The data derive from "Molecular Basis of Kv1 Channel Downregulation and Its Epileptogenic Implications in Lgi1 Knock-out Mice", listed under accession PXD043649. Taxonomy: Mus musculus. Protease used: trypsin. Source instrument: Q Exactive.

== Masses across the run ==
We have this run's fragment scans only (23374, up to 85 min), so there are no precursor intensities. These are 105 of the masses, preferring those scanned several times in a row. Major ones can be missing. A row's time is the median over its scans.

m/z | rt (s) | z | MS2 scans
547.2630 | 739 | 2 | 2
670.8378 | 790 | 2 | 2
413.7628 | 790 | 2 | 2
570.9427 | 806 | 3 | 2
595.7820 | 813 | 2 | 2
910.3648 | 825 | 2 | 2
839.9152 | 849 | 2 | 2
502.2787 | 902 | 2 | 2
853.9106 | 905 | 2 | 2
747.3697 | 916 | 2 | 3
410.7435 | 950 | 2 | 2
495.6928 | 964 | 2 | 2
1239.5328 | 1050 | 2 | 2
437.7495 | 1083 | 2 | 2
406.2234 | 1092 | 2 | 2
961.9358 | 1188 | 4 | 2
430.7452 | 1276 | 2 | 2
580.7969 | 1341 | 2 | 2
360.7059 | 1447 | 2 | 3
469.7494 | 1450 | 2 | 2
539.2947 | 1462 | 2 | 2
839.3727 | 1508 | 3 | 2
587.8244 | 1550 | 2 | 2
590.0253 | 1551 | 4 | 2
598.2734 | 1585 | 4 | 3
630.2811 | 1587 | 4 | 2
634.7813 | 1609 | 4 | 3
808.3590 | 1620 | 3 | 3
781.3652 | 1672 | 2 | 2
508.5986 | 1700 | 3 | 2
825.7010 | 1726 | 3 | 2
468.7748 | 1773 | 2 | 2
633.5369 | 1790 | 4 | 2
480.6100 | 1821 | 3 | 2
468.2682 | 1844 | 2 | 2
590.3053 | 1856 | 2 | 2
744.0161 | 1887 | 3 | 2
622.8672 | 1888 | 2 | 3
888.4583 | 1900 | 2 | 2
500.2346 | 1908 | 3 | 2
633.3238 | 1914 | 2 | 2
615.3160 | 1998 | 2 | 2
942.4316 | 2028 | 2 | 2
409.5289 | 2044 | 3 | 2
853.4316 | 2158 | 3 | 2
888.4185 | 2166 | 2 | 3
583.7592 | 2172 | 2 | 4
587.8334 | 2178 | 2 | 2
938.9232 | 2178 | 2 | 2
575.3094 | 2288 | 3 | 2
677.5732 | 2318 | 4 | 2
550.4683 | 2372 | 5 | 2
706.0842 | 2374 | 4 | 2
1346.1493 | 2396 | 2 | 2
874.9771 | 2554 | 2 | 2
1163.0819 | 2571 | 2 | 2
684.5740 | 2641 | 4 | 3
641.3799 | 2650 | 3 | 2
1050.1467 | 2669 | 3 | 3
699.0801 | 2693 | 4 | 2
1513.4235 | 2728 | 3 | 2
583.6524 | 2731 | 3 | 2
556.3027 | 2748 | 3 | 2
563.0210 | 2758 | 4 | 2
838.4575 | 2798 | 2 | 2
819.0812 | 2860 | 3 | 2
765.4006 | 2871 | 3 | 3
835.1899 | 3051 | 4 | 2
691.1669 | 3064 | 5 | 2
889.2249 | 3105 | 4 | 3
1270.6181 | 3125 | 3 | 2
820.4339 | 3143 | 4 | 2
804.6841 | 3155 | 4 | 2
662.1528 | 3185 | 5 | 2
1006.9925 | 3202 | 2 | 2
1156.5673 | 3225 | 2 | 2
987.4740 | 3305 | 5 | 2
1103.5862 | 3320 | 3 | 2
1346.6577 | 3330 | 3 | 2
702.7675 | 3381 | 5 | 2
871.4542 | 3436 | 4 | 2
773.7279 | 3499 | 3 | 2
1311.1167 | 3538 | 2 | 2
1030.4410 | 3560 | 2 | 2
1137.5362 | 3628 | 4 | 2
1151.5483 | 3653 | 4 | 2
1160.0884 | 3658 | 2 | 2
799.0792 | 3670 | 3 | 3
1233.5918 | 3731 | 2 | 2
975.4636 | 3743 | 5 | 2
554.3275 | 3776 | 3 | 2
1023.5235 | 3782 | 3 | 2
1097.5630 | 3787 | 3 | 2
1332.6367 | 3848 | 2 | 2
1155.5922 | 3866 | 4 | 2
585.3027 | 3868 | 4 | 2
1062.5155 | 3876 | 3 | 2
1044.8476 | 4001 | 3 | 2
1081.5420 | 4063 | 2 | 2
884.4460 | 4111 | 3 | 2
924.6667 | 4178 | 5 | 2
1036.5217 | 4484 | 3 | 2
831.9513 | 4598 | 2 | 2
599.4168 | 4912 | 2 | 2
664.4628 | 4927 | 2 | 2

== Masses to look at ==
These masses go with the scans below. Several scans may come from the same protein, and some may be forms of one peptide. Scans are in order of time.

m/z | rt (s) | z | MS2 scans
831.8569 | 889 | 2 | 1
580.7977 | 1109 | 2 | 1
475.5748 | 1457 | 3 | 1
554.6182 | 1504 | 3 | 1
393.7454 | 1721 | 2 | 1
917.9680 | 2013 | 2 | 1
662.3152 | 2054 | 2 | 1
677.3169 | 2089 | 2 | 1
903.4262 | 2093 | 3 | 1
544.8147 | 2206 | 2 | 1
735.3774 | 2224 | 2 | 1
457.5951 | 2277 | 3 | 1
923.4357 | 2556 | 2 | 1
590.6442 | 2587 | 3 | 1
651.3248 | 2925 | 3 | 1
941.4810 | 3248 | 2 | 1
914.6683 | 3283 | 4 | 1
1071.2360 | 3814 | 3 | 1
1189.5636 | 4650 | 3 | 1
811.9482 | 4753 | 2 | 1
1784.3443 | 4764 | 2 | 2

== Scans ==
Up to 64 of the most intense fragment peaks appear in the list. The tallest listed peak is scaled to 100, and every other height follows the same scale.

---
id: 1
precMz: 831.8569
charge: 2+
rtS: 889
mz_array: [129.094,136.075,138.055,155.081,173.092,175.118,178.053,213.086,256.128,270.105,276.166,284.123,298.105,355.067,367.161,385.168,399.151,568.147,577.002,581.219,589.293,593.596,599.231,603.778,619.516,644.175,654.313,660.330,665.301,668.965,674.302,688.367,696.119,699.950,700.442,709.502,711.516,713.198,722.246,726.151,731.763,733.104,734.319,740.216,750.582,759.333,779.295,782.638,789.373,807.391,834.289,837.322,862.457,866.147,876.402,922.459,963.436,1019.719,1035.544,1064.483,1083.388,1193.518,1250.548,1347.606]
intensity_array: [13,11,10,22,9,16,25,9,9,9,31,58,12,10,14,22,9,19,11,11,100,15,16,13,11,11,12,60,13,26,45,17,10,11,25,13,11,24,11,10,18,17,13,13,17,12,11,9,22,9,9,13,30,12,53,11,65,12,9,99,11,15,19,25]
ID: EADPGETSSEAPSETR [near certain, 99%]
Protein: 1-phosphatidylinositol 4,5-bisphosphate phosphodiesterase beta-1 (Plcb1, Q9Z1B3)
Explained peaks:
155.08  int(PG)
173.09  a2
175.12  y1
213.09  int(DP)
256.13  int(APS)
276.17  y2
284.12  int(ADP)
298.11  b3-H2O
385.17  int(PGET)
399.15  int(DPGE)
581.22  b6-H2O
589.29  y5
599.23  b6
660.33  y6
665.30  y13-H2O²⁺
674.30  y13²⁺
789.37  y7
876.40  y8
963.44  y9
1064.48  y10
1193.52  y11
1250.55  y12
1347.61  y13

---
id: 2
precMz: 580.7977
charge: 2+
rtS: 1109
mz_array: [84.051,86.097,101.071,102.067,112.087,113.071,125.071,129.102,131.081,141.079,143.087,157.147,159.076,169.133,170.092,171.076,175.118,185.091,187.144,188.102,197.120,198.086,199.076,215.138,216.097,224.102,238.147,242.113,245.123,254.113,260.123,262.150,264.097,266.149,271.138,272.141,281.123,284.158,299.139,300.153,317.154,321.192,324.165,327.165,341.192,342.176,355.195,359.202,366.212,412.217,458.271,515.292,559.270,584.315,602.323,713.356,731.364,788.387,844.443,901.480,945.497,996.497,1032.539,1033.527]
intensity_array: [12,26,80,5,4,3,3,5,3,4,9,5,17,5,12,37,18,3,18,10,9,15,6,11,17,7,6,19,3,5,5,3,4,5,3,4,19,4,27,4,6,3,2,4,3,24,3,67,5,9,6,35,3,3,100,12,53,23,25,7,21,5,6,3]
ID: unidentified

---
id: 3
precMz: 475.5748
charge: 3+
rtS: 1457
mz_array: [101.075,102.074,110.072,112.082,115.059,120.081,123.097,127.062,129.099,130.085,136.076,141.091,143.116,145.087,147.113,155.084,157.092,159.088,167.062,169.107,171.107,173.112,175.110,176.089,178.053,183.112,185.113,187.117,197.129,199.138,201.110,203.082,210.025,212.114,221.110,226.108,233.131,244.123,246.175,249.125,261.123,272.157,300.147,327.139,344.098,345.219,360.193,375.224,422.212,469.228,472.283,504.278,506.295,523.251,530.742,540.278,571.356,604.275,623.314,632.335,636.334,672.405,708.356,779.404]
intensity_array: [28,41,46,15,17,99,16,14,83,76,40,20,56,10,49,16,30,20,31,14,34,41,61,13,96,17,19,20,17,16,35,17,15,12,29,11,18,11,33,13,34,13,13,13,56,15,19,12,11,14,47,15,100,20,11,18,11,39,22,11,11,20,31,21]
ID: KM[Oxidation]DVGGLSDPYVK [very likely, 90%]
Protein: Synaptotagmin-1 (Syt1, P46096) (or a close relative)
Explained peaks:
130.09  y1-NH3
136.08  Y immonium
147.11  y1
506.30  y4
540.28  b6-CH4SO
604.28  b6
708.36  y6

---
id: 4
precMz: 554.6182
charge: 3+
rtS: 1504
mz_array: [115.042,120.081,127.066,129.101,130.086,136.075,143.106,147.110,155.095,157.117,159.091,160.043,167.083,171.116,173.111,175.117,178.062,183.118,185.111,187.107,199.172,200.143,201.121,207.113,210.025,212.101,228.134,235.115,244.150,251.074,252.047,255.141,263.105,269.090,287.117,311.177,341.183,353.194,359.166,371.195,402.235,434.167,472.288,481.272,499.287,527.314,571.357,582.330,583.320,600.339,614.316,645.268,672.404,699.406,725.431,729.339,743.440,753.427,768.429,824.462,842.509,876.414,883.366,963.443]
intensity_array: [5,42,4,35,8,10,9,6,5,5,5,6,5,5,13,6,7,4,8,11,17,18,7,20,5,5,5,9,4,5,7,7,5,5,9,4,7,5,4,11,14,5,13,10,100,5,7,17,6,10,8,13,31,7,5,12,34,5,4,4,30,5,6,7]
ID: LKGEATVSFDDPPSAK [near certain, 99%]
Protein: RNA-binding protein FUS (Fus, P56959)
Explained peaks:
120.08  F immonium
129.10  y1-H2O
130.09  y1-NH3
147.11  y1
201.12  y2-NH3
402.24  y4
481.27  b5-H2O
499.29  b5
582.33  b6-H2O
600.34  b6
614.32  y6
699.41  b7
729.34  y7
768.43  b8-H2O
876.41  y8
963.44  y9

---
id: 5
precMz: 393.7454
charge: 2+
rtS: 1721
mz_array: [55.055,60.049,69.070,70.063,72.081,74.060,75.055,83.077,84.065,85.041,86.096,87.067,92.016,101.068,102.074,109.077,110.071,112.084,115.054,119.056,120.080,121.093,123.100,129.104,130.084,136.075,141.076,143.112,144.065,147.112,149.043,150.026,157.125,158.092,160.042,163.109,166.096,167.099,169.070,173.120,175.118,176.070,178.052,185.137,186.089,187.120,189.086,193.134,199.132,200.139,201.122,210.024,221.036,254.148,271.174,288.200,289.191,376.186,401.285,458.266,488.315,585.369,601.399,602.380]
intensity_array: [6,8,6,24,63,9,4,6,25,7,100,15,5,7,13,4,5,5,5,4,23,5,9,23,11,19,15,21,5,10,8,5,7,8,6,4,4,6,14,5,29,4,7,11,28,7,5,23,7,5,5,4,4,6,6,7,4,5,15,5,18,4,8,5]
ID: ANLSLLR [likely, 75%]
Explained peaks:
86.10  L/I immonium
158.09  a2
175.12  y1
186.09  b2
271.17  a3
288.20  y2
401.29  y3
488.32  y4
601.40  y5

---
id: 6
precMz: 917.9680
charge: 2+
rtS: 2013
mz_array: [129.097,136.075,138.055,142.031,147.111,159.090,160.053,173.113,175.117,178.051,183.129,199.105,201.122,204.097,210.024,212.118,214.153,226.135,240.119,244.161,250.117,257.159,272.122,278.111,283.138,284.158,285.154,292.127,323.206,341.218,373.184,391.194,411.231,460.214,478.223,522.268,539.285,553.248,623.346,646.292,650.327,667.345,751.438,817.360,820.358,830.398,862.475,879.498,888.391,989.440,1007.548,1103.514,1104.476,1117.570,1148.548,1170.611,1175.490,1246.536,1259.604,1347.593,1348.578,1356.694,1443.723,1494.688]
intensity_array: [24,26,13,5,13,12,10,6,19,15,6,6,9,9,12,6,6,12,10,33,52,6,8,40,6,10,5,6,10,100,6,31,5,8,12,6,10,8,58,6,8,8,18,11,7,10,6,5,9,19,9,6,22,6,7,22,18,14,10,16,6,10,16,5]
ID: DYLSWYQQKPGQPPK [near certain, 99%]
Explained peaks:
136.08  Y immonium
147.11  y1
159.09  W immonium
244.16  y2
283.14  int(PGQ)
323.21  y3-H2O
341.22  y3
411.23  int(QKPG)
623.35  y6
751.44  y7
862.48  y8-NH3
879.50  y8
1007.55  y9
1170.61  y10
1356.69  y11
1443.72  y12
1494.69  b12

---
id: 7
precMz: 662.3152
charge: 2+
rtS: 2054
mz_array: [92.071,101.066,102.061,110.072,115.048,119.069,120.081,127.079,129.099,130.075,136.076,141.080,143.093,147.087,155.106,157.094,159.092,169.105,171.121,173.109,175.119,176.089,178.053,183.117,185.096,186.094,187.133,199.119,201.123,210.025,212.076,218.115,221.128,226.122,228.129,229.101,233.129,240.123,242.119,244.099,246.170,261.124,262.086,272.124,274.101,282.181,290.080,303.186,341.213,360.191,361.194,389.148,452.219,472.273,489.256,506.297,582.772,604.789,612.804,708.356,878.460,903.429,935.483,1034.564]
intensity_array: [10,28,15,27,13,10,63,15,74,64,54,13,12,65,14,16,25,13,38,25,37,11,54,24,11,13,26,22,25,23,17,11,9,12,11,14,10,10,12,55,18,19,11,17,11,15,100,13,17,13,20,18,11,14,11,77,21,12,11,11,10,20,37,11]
ID: [Carbamyl]-MDVGGLSDPYVK [long shot, 35%]
Protein: Synaptotagmin-1 (Syt1, P46096) (or a close relative), if the peptide is right
Explained peaks:
136.08  Y immonium
262.09  a2
272.12  int(DVG)
290.08  b2
360.19  int(PYV)
389.15  b3
506.30  y4
708.36  y6
878.46  y8
935.48  y9

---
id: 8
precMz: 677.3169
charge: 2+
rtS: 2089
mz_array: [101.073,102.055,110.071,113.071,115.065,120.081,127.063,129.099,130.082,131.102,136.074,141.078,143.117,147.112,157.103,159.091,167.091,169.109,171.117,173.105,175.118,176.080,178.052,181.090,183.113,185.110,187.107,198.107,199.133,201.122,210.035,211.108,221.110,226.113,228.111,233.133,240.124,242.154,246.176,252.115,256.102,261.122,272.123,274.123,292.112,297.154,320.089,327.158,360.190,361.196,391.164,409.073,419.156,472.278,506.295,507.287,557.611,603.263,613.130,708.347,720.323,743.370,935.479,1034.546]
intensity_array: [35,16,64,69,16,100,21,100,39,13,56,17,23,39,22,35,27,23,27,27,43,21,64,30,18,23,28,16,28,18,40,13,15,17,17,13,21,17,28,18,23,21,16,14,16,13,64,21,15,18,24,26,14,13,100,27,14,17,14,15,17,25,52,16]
ID: [Carbamidomethyl]-M[Oxidation]DVGGLSDPYVK [long shot, 25%]; M[Oxidation]D[Carbamidomethyl]VGGLSDPYVK [long shot, 15%]
The fragments leave the site open.
Protein: Synaptotagmin-1 (Syt1, P46096) (or a close relative), if the peptide is right
Explained peaks, assuming the first:
136.07  Y immonium
147.11  y1
246.18  y2
272.12  int(DVG)
320.09  b2
360.19  int(PYV)
391.16  a3
419.16  b3
506.30  y4
708.35  y6
935.48  y9
1034.55  y10

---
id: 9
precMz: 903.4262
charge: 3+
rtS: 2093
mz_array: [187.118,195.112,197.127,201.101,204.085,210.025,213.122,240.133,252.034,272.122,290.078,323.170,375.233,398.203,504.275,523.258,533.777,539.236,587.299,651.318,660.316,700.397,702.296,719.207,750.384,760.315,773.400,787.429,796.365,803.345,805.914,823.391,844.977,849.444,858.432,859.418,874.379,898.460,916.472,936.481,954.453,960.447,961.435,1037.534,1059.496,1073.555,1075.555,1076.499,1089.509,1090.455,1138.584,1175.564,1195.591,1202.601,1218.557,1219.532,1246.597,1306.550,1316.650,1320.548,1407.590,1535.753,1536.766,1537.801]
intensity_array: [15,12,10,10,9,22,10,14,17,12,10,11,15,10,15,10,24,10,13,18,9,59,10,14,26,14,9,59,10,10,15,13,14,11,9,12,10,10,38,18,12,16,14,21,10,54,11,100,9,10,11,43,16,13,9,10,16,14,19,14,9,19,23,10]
ID: SVKEDTLSTGAEEN[Deamidated]AVC[Carbamidomethyl]ESPVETVR [toss-up, 45%]; SVKEDTLSTGAEENAVC[Carbamidomethyl]ESPVETVR selected as M+1 [toss-up, 40%]
A deamidated peptide is hard to tell from a heavier isotope of the unmodified one.
Protein: Breast carcinoma-amplified sequence 1 homolog (Bcas1, Q80YN3)
Explained peaks, assuming the first:
375.23  y3
504.28  y4
660.32  b6
700.40  y6
773.40  b7
787.43  y7
874.38  y16²⁺
898.46  y8-H2O
916.47  y8
1076.50  y9
1175.56  y10
1246.60  y11

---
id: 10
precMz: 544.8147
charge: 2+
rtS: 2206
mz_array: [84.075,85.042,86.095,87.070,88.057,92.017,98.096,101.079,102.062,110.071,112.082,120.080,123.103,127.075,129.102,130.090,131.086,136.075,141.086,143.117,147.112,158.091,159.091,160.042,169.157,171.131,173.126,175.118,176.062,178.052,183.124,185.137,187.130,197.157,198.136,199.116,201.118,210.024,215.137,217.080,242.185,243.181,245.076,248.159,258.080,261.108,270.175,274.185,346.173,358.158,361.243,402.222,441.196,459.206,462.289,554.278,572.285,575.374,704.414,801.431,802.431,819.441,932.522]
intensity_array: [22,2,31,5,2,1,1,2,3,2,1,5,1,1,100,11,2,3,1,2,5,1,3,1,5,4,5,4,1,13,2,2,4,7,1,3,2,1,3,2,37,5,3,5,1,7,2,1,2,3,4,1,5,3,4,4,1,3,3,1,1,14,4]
ID: not identified

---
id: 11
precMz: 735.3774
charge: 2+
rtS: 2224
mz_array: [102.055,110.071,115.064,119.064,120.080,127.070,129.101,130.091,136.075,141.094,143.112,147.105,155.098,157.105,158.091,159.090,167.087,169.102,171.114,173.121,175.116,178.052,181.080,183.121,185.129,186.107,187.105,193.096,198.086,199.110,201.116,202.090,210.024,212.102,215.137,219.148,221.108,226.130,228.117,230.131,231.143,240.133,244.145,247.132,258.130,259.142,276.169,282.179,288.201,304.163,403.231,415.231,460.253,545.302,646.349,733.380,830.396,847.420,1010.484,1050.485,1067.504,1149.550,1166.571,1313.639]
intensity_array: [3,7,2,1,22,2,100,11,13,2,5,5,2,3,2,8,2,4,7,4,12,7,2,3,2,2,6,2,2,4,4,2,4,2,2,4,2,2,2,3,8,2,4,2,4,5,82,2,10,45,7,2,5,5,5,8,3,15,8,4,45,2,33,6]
ID: [Carbamidomethyl]-VFVGYNSTGAELR [very likely, 85%]
Protein: Synaptotagmin-1 (Syt1, P46096)
Explained peaks:
102.06  E immonium
120.08  F immonium
129.10  a1
136.08  Y immonium
158.09  y1-NH3
175.12  y1
276.17  a2
288.20  y2
304.16  b2
403.23  b3
460.25  b4
545.30  y5
646.35  y6
733.38  y7
830.40  y8-NH3
847.42  y8
1010.48  y9
1050.49  y10-NH3
1067.50  y10
1149.55  y11-NH3
1166.57  y11
1313.64  y12

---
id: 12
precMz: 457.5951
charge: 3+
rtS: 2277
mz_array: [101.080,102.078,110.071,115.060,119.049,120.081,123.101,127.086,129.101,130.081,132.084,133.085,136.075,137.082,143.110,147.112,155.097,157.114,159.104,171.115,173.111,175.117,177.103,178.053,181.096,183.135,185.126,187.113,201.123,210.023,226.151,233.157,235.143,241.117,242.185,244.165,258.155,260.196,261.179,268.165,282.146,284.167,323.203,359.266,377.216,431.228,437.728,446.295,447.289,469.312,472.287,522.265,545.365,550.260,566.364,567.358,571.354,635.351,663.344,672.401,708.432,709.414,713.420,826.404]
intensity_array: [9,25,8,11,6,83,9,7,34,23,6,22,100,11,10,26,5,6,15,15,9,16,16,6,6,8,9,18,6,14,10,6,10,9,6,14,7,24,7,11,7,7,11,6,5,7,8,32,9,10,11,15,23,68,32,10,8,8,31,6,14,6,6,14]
ID: TRYEIYVSVLK [near certain, 99%]
Protein: PH and SEC7 domain-containing protein 3 (Psd3, Q2PFD7)
Explained peaks:
129.10  y1-H2O
136.08  Y immonium
147.11  y1
242.19  y2-H2O
258.16  b2
260.20  y2
359.27  y3
446.30  y4
522.27  a4
545.37  y5
550.26  b4
635.35  a5
663.34  b5
708.43  y6
826.40  b6

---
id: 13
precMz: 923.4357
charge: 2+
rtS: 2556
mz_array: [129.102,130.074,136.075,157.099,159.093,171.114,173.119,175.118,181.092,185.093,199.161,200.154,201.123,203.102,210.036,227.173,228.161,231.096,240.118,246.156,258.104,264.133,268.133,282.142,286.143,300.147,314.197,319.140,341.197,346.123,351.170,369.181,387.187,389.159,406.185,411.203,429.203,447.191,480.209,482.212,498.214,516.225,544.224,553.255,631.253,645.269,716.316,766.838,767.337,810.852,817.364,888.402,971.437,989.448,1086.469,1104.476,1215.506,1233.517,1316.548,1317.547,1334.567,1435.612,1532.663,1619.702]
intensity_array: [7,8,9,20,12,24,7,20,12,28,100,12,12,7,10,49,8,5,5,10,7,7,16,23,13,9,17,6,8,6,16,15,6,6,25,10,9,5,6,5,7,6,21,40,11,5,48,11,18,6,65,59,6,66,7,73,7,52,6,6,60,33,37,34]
ID: no peptide assigned

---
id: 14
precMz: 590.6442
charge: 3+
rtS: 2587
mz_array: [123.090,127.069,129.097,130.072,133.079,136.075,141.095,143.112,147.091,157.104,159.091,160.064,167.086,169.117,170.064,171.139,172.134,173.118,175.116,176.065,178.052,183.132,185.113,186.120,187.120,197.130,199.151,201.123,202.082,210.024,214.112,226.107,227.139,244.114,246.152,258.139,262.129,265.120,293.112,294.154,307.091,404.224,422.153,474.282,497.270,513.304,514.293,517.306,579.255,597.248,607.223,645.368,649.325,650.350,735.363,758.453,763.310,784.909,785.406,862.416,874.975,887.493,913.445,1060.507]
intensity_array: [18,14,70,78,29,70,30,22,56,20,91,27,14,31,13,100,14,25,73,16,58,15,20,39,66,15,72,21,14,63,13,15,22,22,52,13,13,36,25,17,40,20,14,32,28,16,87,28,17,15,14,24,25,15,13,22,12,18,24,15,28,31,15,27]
ID: [Carbamidomethyl]-KTLNPVFNEQFTFK [long shot, 20%]; K[Carbamidomethyl]TLNPVFNEQFTFK [long shot, 15%]
The fragments leave the site open.
Protein: Synaptotagmin-1 (Syt1, P46096), if the peptide is right
Explained peaks, assuming the first:
186.12  b1
497.27  b4-NH3
514.29  b4
913.45  y7
1060.51  y8

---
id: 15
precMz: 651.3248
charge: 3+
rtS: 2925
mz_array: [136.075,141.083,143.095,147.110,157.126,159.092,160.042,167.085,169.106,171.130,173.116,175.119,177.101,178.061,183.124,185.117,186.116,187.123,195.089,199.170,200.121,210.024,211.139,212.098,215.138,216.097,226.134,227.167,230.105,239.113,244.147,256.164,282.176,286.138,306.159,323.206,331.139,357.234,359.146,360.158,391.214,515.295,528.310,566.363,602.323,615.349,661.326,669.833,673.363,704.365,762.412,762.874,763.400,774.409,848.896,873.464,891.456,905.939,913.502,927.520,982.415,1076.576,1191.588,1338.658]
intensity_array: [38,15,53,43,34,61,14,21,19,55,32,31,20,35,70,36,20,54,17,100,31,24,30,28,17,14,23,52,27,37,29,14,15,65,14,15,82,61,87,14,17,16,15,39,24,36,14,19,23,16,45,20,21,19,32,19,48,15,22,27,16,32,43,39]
ID: AAID[Carbamidomethyl]WFDGKEFSGNPIK [very likely, 90%]
Protein: RNA-binding protein FUS (Fus, P56959)
Explained peaks:
147.11  y1
159.09  W immonium
256.16  b3
528.31  y5
615.35  y6
661.33  y12-NH3²⁺
669.83  y12²⁺
762.41  y7
762.87  y13²⁺
848.90  y14²⁺
891.46  y8
1076.58  y10
1191.59  y11
1338.66  y12

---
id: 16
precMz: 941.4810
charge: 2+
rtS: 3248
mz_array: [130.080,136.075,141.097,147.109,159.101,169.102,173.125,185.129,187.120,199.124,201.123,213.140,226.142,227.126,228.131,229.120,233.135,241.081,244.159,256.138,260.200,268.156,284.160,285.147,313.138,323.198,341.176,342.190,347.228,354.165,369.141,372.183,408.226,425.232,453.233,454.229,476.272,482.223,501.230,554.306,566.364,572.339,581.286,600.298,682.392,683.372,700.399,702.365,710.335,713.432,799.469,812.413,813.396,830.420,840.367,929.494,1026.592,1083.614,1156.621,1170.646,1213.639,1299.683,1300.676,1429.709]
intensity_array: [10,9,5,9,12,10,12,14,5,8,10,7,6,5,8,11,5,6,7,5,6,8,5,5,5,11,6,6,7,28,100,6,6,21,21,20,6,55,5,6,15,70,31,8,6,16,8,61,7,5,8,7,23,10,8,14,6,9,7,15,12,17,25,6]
ID: ELDIKDSKLGSSM[Oxidation]N[Deamidated]SIK [long shot, 35%]
Protein: ERC protein 2 (Erc2, Q6PH08), if the peptide is right
Explained peaks:
260.20  y2
347.23  y3
453.23  b4-H2O
840.37  y8
929.49  b8

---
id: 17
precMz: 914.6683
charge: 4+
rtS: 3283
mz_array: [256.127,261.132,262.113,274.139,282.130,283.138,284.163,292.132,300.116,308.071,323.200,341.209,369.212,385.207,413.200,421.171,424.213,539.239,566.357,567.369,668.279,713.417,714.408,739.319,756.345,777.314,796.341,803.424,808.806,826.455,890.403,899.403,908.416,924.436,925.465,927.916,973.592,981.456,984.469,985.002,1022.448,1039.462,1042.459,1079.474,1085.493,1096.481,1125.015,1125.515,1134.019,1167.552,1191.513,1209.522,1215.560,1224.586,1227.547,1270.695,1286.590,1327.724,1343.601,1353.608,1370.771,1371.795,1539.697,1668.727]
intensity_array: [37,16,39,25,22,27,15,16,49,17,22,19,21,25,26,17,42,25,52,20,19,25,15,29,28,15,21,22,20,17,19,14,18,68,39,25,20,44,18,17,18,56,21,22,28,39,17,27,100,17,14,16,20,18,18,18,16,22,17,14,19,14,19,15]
ID: SVSLTC[Carbamidomethyl]M[Oxidation]INGFYPSDISVEWEKNGK[Carboxymethyl]AEDNYK [toss-up, 55%]; SVSLTC[Carbamidomethyl]M[Oxidation]INGFYPSDISVEWEK[Carboxymethyl]NGKAEDNYK [long shot, 10%]
The fragments leave the site open.
Explained peaks, assuming the first:
256.13  b3-H2O
274.14  b3
300.12  int(PSD)
308.07  int(C[Carbamidomethyl]M[Oxidation])
369.21  b4-H2O
413.20  int(PSDI)
424.21  y3
539.24  y4
668.28  y5
739.32  y6
756.35  y19³⁺
777.31  b7-H2O
890.40  b8-H2O
908.42  b8
927.92  y15²⁺
984.47  y16²⁺
1022.45  b9
1079.47  b10
1085.49  y18²⁺
1096.48  y9
1125.02  y19-H2O²⁺
1125.52  y19-NH3²⁺
1134.02  y19²⁺
1209.52  b11-NH3
1215.56  y20²⁺
1224.59  y10
1353.61  y11
1539.70  y12
1668.73  y13

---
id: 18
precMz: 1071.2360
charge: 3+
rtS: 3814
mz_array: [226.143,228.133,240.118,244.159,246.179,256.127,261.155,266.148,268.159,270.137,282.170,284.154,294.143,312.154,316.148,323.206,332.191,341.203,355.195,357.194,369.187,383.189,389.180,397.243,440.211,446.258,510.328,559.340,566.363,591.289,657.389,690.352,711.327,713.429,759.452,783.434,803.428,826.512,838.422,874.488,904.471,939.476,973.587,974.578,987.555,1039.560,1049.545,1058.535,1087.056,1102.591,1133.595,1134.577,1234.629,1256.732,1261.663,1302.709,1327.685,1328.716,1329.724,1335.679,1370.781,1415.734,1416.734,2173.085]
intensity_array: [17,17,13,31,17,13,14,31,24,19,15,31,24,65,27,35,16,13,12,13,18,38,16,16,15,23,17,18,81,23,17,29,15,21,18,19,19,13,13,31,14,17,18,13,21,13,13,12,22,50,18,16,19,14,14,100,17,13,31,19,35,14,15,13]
ID: GDPVAPSVLLFPPSKEELTTGTATIVC[Carbamidomethyl]VANK [very likely, 90%]
Explained peaks:
256.13  int(APS)
261.16  y2
312.15  int(DPV)
332.19  y3
355.20  int(VAPS)
383.19  int(DPVA)
397.24  int(PSVL)
440.21  b5
510.33  int(PSVLL)
591.29  y5
657.39  int(PSVLLF)
690.35  y6
803.43  y7
904.47  y8
1049.55  y20-H2O²⁺
1058.54  y20²⁺
1133.60  y11
1234.63  y12
1261.66  b25²⁺
1302.71  b26-NH3²⁺
1329.72  y25-NH3²⁺
1335.68  y13

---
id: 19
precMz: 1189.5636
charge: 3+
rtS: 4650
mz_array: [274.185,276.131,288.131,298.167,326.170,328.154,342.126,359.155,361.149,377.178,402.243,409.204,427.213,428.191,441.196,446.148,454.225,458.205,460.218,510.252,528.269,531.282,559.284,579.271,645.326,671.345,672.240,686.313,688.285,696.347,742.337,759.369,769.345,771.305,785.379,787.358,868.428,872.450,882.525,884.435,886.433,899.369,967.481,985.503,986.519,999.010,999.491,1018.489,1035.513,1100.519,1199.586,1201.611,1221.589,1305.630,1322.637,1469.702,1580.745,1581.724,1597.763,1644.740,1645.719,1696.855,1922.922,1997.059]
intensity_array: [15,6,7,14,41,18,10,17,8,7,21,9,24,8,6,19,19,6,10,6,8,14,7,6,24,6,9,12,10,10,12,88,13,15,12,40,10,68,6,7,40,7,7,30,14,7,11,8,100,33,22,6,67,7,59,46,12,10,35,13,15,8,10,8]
ID: TPEVTC[Carbamidomethyl]VVVDVSQDDPEVQFTWYINNEQVR [near certain, 99%]
Explained peaks:
274.19  y2
276.13  int(QF)
288.13  int(TW)
326.17  int(PEV)
342.13  int(DPE)
361.15  int(VTC[Carbamidomethyl])
377.18  int(QFT)
402.24  y3
409.20  b4-H2O
427.21  b4
441.20  int(DPEV)
446.15  int(SQDD)
454.23  int(PEVQ)
460.22  int(VTC[Carbamidomethyl]V)
510.25  b5-H2O
531.28  y4
645.33  y5
686.31  int(PEVTC[Carbamidomethyl]V)
688.29  b6
742.34  y6-NH3
759.37  y6
769.35  b7-H2O
787.36  b7
872.45  y7
886.43  b8
967.48  b9-H2O
985.50  b9
1018.49  y8-NH3
1035.51  y8
1100.52  b10
1199.59  b11
1221.59  y9
1322.64  y10
1469.70  y11
1580.75  y12-NH3
1597.76  y12
1644.74  b15
1922.92  y15

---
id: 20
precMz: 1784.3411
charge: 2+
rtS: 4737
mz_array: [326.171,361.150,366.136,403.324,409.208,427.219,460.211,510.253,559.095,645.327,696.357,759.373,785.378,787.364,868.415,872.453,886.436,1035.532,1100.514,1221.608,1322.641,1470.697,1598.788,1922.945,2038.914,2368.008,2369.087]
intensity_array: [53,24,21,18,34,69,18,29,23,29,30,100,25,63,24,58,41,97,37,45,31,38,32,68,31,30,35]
ID: TPEVTC[Carbamidomethyl]VVVDVSQDDPEVQFTWYINNEQVR selected as M+1 [toss-up, 50%]; TPEVTC[Carbamidomethyl]VVVDVSQ[Deamidated]DDPEVQFTWYINNEQVR [long shot, 35%]
Explained peaks, assuming the first:
326.17  int(PEV)
409.21  b4-H2O
427.22  b4
510.25  b5-H2O
645.33  y5
759.37  y6
787.36  b7
868.42  b8-H2O
872.45  y7
886.44  b8
1035.53  y8
1100.51  b10
1221.61  y9
1322.64  y10
1922.95  y15

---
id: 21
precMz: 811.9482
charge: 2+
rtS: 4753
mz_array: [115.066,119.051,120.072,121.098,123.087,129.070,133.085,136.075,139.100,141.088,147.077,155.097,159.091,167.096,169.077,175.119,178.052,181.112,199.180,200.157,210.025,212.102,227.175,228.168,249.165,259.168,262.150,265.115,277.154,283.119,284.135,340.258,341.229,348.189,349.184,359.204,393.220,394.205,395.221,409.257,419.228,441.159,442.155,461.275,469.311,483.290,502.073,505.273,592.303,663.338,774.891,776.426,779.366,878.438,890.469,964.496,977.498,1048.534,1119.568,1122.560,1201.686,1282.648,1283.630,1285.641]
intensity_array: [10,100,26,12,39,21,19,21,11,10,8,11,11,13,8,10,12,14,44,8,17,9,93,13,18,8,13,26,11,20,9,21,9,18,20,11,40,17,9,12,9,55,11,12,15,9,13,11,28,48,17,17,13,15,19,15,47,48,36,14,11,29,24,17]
ID: LLIYAASDLASGVSSR [likely, 75%]
Explained peaks:
136.08  Y immonium
175.12  y1
199.18  a2
227.18  b2
262.15  y2
340.26  b3
348.19  int(IYA)
349.18  y3
419.23  int(IYAA)
461.28  int(LIYA)
505.27  y5
592.30  y6
663.34  y7
776.43  y8
1283.63  y13

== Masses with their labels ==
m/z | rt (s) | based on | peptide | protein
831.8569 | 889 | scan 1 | EADPGETSSEAPSETR | Plcb1
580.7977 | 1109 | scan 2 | no label | -
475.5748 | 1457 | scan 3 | KM[Oxidation]DVGGLSDPYVK | Syt1 (or a close relative)
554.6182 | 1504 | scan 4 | LKGEATVSFDDPPSAK | Fus
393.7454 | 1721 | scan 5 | ANLSLLR (uncertain) | -
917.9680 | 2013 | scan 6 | DYLSWYQQKPGQPPK | -
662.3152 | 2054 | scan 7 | [Carbamyl]-MDVGGLSDPYVK (only a guess) | Syt1 (or a close relative), if the peptide is right
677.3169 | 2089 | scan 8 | [Carbamidomethyl]-M[Oxidation]DVGGLSDPYVK (only a guess) | Syt1 (or a close relative), if the peptide is right
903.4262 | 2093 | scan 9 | SVKEDTLSTGAEEN[Deamidated]AVC[Carbamidomethyl]ESPVETVR (uncertain) | Bcas1
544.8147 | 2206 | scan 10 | no label | -
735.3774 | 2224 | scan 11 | [Carbamidomethyl]-VFVGYNSTGAELR | Syt1
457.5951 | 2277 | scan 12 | TRYEIYVSVLK | Psd3
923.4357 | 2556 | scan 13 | no label | -
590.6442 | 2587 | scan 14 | [Carbamidomethyl]-KTLNPVFNEQFTFK (only a guess) | Syt1, if the peptide is right
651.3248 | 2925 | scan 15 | AAID[Carbamidomethyl]WFDGKEFSGNPIK | Fus
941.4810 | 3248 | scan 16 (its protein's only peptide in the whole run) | ELDIKDSKLGSSM[Oxidation]N[Deamidated]SIK (only a guess) | Erc2, if the peptide is right (rests on one peptide)
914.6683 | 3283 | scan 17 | SVSLTC[Carbamidomethyl]M[Oxidation]INGFYPSDISVEWEKNGK[Carboxymethyl]AEDNYK (uncertain) | -
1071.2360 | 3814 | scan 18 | GDPVAPSVLLFPPSKEELTTGTATIVC[Carbamidomethyl]VANK | -
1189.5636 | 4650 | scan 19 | TPEVTC[Carbamidomethyl]VVVDVSQDDPEVQFTWYINNEQVR | -
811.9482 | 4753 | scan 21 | LLIYAASDLASGVSSR (uncertain) | -
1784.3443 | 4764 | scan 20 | TPEVTC[Carbamidomethyl]VVVDVSQDDPEVQFTWYINNEQVR selected as M+1 (modification uncertain) | -

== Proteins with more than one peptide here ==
- Scans 3 and 11: 2 peptides of Synaptotagmin-1 (Syt1, P46096). These scans cover residues 301-313 and 376-388 of its 421 residues. 1 of the peptides could also come from a close relative. Scans 7, 8 and 14 may belong here too.
- Scans 4 and 15: 2 peptides of RNA-binding protein FUS (Fus, P56959). These scans cover residues 326-358 of its 518 residues.